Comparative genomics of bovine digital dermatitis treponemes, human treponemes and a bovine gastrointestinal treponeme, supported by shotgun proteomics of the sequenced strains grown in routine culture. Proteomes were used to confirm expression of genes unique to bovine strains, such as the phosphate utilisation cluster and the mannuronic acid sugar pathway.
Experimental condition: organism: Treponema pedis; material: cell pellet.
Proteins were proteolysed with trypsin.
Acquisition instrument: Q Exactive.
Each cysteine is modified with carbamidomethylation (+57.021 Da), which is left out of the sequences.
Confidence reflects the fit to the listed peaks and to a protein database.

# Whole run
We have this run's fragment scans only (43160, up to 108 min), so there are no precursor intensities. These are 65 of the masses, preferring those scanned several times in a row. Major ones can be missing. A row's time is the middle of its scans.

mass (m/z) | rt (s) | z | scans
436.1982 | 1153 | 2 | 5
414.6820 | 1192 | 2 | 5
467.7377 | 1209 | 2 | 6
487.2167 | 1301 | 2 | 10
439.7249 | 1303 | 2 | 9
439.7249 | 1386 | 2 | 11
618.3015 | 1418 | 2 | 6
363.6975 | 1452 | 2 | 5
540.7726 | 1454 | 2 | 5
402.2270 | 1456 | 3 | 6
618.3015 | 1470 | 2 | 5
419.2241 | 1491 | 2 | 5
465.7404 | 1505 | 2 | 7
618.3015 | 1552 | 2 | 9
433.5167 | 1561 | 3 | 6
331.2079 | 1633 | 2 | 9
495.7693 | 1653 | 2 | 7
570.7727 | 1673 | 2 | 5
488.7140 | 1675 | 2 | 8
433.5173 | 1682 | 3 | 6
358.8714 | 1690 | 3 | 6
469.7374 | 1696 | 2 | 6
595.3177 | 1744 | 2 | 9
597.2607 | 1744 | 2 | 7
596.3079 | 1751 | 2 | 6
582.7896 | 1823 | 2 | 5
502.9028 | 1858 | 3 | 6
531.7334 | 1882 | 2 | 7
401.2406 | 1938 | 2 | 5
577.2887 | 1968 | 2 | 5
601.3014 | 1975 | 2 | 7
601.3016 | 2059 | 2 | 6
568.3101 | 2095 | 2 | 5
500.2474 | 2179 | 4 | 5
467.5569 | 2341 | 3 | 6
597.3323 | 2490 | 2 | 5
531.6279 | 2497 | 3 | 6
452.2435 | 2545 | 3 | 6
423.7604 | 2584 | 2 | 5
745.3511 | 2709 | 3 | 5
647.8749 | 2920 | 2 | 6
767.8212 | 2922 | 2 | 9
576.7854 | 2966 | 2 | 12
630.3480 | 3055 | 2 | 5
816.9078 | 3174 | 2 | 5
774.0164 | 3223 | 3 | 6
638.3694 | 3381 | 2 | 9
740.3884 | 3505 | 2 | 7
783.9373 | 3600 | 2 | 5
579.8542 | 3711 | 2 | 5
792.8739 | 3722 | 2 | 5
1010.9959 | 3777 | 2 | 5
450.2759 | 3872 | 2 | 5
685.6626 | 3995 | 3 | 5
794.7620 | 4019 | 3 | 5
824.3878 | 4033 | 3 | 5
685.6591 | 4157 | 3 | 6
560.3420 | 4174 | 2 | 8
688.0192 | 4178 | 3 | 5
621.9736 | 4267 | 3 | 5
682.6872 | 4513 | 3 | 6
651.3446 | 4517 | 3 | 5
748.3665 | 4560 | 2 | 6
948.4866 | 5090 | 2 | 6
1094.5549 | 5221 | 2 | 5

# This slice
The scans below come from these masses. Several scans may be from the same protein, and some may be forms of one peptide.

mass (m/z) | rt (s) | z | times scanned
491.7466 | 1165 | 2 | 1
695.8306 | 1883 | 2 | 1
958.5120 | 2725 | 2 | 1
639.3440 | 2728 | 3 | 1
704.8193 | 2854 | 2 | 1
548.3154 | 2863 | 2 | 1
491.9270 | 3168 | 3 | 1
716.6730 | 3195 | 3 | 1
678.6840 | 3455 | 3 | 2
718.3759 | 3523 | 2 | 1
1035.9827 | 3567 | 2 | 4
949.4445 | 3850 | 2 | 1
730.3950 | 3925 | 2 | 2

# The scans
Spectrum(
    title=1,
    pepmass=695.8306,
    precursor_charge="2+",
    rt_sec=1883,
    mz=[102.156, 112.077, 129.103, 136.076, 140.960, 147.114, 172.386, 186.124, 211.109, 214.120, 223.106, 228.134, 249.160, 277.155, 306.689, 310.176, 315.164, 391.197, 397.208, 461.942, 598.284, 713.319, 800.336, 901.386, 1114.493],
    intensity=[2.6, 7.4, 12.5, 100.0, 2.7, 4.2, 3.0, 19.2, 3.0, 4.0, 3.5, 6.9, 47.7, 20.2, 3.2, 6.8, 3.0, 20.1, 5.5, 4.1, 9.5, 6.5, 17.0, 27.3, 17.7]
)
Plausible peptides:
#1 YLNVTSDGGSSYK (confidence 0.99)
Protein: DUF4153 domain-containing protein (TPE_0424, S5ZS79, Treponema pedis)
Identified fragments:
y1	147.114
y2	310.176
y3	397.208
y6	598.284
y7	713.319
y8	800.336
y9	901.386
y11	1114.493
b2	277.155
b3	391.197
y1-H2O	129.103
a2	249.160
NV-CO internal	186.124
NV internal	214.120
LN internal	228.134
NVT internal	315.164
Imm-Y	136.076

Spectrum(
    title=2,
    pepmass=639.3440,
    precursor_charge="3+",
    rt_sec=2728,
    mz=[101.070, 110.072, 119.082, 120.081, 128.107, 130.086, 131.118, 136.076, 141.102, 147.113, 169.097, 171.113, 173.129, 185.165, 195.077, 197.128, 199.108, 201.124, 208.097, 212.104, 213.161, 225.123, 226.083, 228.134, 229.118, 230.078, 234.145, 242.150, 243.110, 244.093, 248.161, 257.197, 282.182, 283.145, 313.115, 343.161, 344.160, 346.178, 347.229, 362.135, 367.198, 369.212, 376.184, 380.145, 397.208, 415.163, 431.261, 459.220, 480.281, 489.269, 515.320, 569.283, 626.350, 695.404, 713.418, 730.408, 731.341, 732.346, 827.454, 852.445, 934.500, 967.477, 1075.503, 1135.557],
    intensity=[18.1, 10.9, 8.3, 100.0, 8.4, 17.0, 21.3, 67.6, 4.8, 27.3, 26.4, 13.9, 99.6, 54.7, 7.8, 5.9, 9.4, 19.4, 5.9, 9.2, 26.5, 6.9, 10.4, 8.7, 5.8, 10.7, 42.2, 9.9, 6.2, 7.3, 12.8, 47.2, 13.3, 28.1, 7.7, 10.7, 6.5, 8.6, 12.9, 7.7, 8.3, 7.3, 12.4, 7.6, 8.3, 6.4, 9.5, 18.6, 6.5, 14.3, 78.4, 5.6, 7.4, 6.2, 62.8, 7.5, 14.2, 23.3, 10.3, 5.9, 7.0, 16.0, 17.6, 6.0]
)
Plausible peptides:
#1 IVENSFGITQNPTPAISK (confidence 0.90)
Protein: Carbon starvation protein CstA (TPE_1676, S6A0F6, Treponema pedis)
Identified fragments:
y1	147.113
y2	234.145
y3	347.229
y5	515.320
y7	713.418
y8	827.454
y16²⁺	852.445
b2	213.161
y1-NH3	130.086
y4-NH3²⁺	201.124
y7-H2O	695.404
a2	185.165
PAI internal	282.182
VEN internal	343.161
TQN internal	344.160
PTPA internal	367.198
PAIS internal	369.212
PTPAI internal	480.281
Imm-Q	101.070
Imm-F	120.081

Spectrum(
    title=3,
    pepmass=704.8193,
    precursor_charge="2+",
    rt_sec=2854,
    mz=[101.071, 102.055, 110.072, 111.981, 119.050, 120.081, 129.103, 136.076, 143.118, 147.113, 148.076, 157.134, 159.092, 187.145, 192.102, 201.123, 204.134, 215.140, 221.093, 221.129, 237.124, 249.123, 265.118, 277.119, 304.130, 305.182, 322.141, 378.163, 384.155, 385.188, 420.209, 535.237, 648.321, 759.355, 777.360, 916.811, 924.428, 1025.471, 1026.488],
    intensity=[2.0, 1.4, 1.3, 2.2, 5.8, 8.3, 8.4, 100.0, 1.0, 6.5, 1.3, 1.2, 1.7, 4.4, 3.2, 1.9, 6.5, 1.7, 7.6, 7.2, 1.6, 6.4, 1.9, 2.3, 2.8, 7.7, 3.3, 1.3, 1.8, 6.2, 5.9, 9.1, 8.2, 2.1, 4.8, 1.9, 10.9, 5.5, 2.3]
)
Plausible peptides:
#1 YGYTFELDDTGK (confidence 0.99)
Protein: DUF4153 domain-containing protein (TPE_0424, S5ZS79, Treponema pedis)
Identified fragments:
y1	147.113
y2	204.134
y3	305.182
y4	420.209
y5	535.237
y6	648.321
y7	777.360
y8	924.428
y9	1025.471
b2	221.093
b3	384.155
y1-H2O	129.103
y7-H2O	759.355
TF-CO internal	221.129
YT-CO internal	237.124
TF internal	249.123
YT internal	265.118
FE internal	277.119
GYT-H2O internal	304.130
GYT internal	322.141
TFE internal	378.163
Imm-E	102.055
Imm-F	120.081
Imm-Y	136.076

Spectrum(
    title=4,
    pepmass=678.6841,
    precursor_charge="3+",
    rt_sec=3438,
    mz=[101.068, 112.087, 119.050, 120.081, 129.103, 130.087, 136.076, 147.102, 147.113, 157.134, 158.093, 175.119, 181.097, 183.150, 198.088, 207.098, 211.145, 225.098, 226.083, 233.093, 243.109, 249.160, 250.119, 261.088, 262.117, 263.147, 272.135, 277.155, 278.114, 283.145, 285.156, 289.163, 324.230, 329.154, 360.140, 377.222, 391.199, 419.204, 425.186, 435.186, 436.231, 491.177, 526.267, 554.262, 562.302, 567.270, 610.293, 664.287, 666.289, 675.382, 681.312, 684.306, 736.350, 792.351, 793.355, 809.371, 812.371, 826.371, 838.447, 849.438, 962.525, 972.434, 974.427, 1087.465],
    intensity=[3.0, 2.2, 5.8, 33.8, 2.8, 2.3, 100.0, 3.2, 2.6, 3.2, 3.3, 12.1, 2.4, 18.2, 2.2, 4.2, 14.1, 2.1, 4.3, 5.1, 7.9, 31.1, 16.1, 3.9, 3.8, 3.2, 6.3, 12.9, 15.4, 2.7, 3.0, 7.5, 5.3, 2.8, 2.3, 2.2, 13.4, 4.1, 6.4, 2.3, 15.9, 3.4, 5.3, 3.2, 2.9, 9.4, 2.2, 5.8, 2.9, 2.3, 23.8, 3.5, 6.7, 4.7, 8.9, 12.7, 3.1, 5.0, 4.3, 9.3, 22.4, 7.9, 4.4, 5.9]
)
Plausible peptides:
#1 HNGTSISEISGIYLGNIMK (confidence 0.90)
Protein: Carbon starvation protein CstA (TPE_1676, S6A0F6, Treponema pedis)
Identified fragments:
y1	147.113
y5	562.302
y6	675.382
y7	838.447
b6	610.293
b8	826.371
y1-H2O	129.103
y1-NH3	130.087
LGN internal	285.156
Imm-Y	136.076
Another precursor seems to contribute: LAPIIITEEMVK, 2+, precursor 678.90. Ions: y3 377.222, y6 736.350, y7 849.438, y8 962.525

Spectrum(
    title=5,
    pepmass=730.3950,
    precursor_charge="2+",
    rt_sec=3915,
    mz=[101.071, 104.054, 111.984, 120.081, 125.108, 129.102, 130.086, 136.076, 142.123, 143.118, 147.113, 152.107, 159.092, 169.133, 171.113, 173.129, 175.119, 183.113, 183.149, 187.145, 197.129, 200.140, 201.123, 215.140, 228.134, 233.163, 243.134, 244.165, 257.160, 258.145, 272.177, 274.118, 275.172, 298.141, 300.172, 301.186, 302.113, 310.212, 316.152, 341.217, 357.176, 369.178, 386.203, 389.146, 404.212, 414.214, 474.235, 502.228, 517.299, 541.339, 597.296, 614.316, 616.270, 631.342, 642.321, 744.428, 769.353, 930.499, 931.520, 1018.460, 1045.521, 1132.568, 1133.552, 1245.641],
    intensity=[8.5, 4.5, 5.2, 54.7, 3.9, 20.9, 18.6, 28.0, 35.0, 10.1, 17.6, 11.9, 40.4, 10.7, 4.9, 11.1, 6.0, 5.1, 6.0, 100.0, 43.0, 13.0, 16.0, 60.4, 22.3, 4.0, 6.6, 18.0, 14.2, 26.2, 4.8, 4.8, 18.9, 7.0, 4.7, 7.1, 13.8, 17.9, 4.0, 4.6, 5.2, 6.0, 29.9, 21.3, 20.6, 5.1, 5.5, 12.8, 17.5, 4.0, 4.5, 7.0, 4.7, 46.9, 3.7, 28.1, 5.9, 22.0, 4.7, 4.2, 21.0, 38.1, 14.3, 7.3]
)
Plausible peptides:
#1 LTLSDWLNIEQK (confidence 0.99)
Protein: Carbon starvation protein CstA (TPE_1676, S6A0F6, Treponema pedis)
Identified fragments:
y1	147.113
y2	275.172
y3	404.212
y4	517.299
y5	631.342
y6	744.428
y7	930.499
y8	1045.521
y9	1132.568
y10	1245.641
b2	215.140
y1-H2O	129.102
y1-NH3	130.086
y2-H2O	257.160
y2-NH3	258.145
y3-H2O	386.203
y5-NH3	614.316
b2-H2O	197.129
b3-H2O	310.212
a2	187.145
LS-CO internal	173.129
LS-H2O internal	183.113
LN-CO internal	200.140
LS internal	201.123
LN internal	228.134
IE internal	243.134
WL-CO internal	272.177
DW-CO internal	274.118
LSD-H2O internal	298.141
WL internal	300.172
DW internal	302.113
LSD internal	316.152
LNI internal	341.217
NIE internal	357.176
SDW internal	389.146
WLN internal	414.214
LSDW internal	502.228
Imm-Q	101.071
Imm-W	159.092

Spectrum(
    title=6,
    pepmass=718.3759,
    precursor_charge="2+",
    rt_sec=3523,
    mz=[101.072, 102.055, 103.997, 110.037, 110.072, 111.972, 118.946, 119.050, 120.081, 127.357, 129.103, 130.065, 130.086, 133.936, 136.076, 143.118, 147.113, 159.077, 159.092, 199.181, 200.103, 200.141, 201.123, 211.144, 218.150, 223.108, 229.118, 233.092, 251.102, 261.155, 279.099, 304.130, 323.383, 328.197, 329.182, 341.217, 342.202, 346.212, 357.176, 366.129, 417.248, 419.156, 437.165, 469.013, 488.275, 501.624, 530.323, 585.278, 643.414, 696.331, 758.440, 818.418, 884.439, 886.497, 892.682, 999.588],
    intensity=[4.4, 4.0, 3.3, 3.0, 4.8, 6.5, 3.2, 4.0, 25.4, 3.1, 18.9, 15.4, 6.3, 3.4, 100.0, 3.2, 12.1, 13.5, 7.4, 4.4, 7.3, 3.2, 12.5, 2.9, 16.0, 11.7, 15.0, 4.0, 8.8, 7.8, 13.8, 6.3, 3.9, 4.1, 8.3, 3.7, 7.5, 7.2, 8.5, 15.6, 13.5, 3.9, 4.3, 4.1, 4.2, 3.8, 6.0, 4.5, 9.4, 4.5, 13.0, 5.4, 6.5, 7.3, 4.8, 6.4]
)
Plausible peptides: unassigned

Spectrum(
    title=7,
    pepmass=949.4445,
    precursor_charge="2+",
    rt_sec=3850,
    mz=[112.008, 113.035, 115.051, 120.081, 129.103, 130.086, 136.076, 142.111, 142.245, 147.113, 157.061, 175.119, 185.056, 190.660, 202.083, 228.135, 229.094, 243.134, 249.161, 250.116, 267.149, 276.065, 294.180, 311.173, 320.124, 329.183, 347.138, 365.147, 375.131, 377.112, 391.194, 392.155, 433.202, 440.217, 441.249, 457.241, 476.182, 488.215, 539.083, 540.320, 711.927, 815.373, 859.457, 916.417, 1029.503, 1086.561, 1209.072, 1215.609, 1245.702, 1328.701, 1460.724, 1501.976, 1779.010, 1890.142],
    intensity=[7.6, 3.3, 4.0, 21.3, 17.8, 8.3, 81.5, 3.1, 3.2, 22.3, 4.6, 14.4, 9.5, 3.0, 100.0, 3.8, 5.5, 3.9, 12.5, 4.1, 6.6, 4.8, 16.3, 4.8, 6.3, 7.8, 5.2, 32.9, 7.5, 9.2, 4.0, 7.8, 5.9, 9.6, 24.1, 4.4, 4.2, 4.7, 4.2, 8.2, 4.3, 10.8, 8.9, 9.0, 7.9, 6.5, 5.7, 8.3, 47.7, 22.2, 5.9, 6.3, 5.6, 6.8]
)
Plausible peptides:
#1 SNYLNNYLTCDVFFK (confidence 0.99)
Protein: DUF4153 domain-containing protein (TPE_0424, S5ZS79, Treponema pedis)
Identified fragments:
y1	147.113
y2	294.180
y3	441.249
y4	540.320
y6	815.373
y7	916.417
y8	1029.503
b2	202.083
b3	365.147
y1-H2O	129.103
y1-NH3	130.086
b2-NH3	185.056
b3-H2O	347.138
LN internal	228.135
NN internal	229.094
CD internal	276.065
CDV internal	375.131
TCD internal	377.112
NNY internal	392.155
TCDV internal	476.182
Imm-F	120.081
Imm-Y	136.076

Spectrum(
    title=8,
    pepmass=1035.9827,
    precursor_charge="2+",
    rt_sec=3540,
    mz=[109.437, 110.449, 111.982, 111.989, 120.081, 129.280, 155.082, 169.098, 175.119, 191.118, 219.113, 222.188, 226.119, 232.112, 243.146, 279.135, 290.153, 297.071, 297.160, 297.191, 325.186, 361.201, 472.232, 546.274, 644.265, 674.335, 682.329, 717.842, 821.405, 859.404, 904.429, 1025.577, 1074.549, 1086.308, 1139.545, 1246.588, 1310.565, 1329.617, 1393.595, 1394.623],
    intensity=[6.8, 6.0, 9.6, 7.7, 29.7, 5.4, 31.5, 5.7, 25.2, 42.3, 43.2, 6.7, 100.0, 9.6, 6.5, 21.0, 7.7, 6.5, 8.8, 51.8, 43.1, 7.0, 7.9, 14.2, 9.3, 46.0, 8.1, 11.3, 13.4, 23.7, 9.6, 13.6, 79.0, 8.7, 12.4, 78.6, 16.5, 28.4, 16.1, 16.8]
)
Plausible peptides: unassigned

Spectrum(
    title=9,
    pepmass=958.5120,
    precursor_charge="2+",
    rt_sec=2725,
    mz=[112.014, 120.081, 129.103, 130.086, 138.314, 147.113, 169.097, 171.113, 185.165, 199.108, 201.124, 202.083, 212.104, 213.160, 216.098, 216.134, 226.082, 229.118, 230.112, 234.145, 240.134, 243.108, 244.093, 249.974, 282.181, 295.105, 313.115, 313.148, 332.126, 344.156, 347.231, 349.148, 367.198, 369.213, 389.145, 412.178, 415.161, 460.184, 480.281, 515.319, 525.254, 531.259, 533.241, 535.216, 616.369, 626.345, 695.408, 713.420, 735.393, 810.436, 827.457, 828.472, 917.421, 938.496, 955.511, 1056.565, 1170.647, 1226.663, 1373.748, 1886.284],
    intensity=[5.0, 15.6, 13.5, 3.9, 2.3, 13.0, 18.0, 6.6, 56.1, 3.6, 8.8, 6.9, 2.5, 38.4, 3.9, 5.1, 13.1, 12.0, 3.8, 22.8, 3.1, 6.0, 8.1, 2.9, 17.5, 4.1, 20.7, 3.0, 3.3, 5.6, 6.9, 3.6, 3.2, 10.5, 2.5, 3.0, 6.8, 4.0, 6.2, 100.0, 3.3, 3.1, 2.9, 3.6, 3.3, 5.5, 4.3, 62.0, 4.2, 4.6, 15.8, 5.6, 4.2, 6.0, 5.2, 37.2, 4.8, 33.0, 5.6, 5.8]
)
Same neutral mass as scan 2, at another charge and at about the same time. The peaks in common include scan 2's b2, y1, y2, y3, y5, y7 and y8.
Plausible peptides:
#1 IVENSFGITQNPTPAISK (confidence 0.99)
Protein: Carbon starvation protein CstA (TPE_1676, S6A0F6, Treponema pedis)
Identified fragments:
y1	147.113
y2	234.145
y3	347.231
y5	515.319
y6	616.369
y7	713.420
y8	827.457
y9	955.511
y10	1056.565
y12	1226.663
y13	1373.748
b2	213.160
y1-H2O	129.103
y1-NH3	130.086
y2-H2O	216.134
y7-H2O	695.408
y8-NH3	810.436
y9-NH3	938.496
a2	185.165
PA internal	169.097
GI internal	171.113
PT internal	199.108
IS internal	201.124
NS internal	202.083
NP internal	212.104
EN-CO internal	216.098
EN-H2O internal	226.082
VE internal	229.118
TQ internal	230.112
QN internal	243.108
EN internal	244.093
PAI internal	282.181
NPT internal	313.148
TQN internal	344.156
NSF internal	349.148
PTPA internal	367.198
PAIS internal	369.213
PTPAI internal	480.281
Imm-F	120.081

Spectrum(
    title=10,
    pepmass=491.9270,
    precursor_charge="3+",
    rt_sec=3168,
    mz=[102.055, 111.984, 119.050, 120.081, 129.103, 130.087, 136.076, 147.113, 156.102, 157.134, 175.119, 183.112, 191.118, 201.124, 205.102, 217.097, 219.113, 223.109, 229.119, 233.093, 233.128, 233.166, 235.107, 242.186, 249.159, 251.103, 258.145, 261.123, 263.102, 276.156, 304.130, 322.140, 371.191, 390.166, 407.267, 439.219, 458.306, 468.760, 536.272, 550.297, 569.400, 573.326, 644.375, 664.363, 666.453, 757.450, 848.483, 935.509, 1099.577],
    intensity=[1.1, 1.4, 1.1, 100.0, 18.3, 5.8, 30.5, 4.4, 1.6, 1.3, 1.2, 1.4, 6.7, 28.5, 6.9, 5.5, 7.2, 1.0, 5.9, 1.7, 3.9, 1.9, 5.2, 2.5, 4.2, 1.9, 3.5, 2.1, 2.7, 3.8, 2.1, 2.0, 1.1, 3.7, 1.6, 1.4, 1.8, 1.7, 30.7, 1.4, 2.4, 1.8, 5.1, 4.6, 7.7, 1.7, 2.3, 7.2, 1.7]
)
Plausible peptides:
#1 FDIYSALKPYEK (confidence 0.99)
Protein: DUF4153 domain-containing protein (TPE_0424, S5ZS79, Treponema pedis)
Identified fragments:
y1	147.113
y2	276.156
y3	439.219
y4	536.272
y5	664.363
y7	848.483
y8	935.509
b2	263.102
y1-H2O	129.103
y1-NH3	130.087
y2-H2O	258.145
a2	235.107
DI-CO internal	201.124
YS-CO internal	223.109
DI internal	229.119
YS-H2O internal	233.093
PY-CO internal	233.128
LK internal	242.186
YS internal	251.103
PY internal	261.123
YSA-H2O internal	304.130
YSA internal	322.140
PYE internal	390.166
Imm-E	102.055
Imm-F	120.081
Imm-Y	136.076

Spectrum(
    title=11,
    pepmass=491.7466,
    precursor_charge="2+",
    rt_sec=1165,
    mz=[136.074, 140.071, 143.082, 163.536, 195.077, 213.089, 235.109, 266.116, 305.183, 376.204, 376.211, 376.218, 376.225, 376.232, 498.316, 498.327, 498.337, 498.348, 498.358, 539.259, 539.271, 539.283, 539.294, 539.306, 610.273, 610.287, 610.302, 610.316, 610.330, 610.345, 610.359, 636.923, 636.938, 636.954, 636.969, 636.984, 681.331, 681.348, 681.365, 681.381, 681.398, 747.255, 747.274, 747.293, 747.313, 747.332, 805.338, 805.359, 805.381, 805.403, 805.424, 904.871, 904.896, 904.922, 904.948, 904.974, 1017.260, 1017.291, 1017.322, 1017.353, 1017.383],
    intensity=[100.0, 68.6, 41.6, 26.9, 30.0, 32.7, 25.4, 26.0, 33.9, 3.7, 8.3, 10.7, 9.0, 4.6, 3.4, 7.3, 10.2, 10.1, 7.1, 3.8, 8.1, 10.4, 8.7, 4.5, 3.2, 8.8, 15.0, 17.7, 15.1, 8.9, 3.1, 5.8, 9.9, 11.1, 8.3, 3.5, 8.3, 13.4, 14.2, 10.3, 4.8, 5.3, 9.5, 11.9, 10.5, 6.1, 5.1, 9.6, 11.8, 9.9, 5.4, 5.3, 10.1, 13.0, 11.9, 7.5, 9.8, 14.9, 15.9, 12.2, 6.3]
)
Plausible peptides: unidentified

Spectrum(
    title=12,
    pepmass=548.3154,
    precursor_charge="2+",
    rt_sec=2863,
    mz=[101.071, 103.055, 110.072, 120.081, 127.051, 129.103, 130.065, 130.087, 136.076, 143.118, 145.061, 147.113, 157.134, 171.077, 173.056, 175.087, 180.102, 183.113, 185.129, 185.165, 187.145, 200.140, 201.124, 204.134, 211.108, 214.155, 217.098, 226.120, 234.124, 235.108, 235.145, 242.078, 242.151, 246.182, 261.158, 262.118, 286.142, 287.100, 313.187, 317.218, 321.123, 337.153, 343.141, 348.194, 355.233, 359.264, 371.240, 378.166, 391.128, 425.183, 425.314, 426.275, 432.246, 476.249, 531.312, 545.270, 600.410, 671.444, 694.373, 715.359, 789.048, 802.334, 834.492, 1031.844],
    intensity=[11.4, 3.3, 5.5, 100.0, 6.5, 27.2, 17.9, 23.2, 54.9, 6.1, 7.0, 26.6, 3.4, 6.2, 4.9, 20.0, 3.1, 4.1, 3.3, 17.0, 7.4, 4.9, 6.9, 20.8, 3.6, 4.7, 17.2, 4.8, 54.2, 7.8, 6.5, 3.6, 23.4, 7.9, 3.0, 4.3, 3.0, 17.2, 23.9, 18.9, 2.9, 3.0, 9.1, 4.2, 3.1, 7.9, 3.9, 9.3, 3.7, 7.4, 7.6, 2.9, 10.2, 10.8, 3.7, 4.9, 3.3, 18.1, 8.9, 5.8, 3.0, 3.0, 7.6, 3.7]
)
Plausible peptides:
#1 NFYAIQIVK (confidence 0.99)
Protein: DUF4153 domain-containing protein (TPE_0424, S5ZS79, Treponema pedis)
Identified fragments:
y1	147.113
y2	246.182
y3	359.264
y5	600.410
y6	671.444
b2	262.118
b3	425.183
y1-H2O	129.103
y1-NH3	130.087
a2	234.124
AI-CO internal	157.134
AI internal	185.129
IQ-CO internal	214.155
YA internal	235.108
IQ internal	242.151
AIQ internal	313.187
YAI internal	348.194
IQI internal	355.233
YAIQ internal	476.249
Imm-Q	101.071
Imm-F	120.081
Imm-Y	136.076

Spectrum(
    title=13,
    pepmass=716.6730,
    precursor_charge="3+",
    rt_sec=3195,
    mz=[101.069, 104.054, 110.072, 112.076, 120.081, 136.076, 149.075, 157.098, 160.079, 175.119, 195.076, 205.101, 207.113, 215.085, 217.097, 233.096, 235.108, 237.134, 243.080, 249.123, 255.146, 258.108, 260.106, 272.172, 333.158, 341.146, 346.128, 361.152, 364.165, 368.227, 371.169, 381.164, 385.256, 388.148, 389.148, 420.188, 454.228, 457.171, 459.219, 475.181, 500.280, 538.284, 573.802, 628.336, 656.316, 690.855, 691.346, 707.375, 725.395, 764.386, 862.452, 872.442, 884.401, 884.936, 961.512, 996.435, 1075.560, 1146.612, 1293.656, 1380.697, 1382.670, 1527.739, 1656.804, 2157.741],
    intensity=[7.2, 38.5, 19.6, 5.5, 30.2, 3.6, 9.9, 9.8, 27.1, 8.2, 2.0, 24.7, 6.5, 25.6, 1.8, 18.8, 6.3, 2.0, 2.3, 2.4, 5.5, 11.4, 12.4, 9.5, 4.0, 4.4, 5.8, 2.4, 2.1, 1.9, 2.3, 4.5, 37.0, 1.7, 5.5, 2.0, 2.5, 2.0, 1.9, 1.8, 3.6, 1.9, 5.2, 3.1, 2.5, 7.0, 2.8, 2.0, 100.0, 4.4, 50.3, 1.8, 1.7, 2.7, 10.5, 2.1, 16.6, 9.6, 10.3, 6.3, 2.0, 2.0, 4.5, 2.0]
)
Plausible peptides:
#1 MTMQEFSFANVHPQDLPR (confidence 0.99)
Protein: Carbon starvation protein CstA (TPE_1676, S6A0F6, Treponema pedis)
Identified fragments:
y1	175.119
y2	272.172
y3	385.256
y4	500.280
y5	628.336
y6	725.395
y7	862.452
y8	961.512
y9	1075.560
y9²⁺	538.284
y10	1146.612
y10²⁺	573.802
y11	1293.656
y12	1380.697
y12²⁺	690.855
y13²⁺	764.386
y14	1656.804
b2	233.096
y2-NH3	255.146
y3-NH3	368.227
y6-H2O	707.375
b2-H2O	215.085
b3-H2O	346.128
a2	205.101
FS-CO internal	207.113
FS-H2O internal	217.097
FS internal	235.108
VH internal	237.134
QE internal	258.108
MQ internal	260.106
PQD internal	341.146
TMQ internal	361.152
MQE internal	389.148
SFAN internal	420.188
PQDL internal	454.228
Imm-Q	101.069
Imm-M	104.054
Imm-H	110.072
Imm-F	120.081

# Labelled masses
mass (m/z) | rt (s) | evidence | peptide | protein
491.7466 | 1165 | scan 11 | unknown | -
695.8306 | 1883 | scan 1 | YLNVTSDGGSSYK | DUF4153 domain-containing protein (S5ZS79)
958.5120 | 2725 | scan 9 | IVENSFGITQNPTPAISK | Carbon starvation protein CstA (S6A0F6)
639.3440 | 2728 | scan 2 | IVENSFGITQNPTPAISK | Carbon starvation protein CstA (S6A0F6)
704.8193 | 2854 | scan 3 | YGYTFELDDTGK | DUF4153 domain-containing protein (S5ZS79)
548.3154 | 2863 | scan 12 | NFYAIQIVK | DUF4153 domain-containing protein (S5ZS79)
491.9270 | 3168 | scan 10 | FDIYSALKPYEK | DUF4153 domain-containing protein (S5ZS79)
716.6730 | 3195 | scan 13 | MTMQEFSFANVHPQDLPR | Carbon starvation protein CstA (S6A0F6)
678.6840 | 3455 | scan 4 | HNGTSISEISGIYLGNIMK | Carbon starvation protein CstA (S6A0F6)
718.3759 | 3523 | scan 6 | unknown | -
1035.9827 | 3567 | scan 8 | unknown | -
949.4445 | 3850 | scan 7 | SNYLNNYLTCDVFFK | DUF4153 domain-containing protein (S5ZS79)
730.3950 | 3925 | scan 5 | LTLSDWLNIEQK | Carbon starvation protein CstA (S6A0F6)

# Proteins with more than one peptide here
- Scans 1, 3, 7, 10 and 12: 5 peptides of DUF4153 domain-containing protein (TPE_0424, S5ZS79, Treponema pedis). These scans cover residues 359-367, 444-480 and 507-521 of its 522 residues.
- Scans 2, 4, 5, 9 and 13: 4 peptides of Carbon starvation protein CstA (TPE_1676, S6A0F6, Treponema pedis). These scans cover residues 21-38, 105-123, 213-230 and 347-358 of its 473 residues.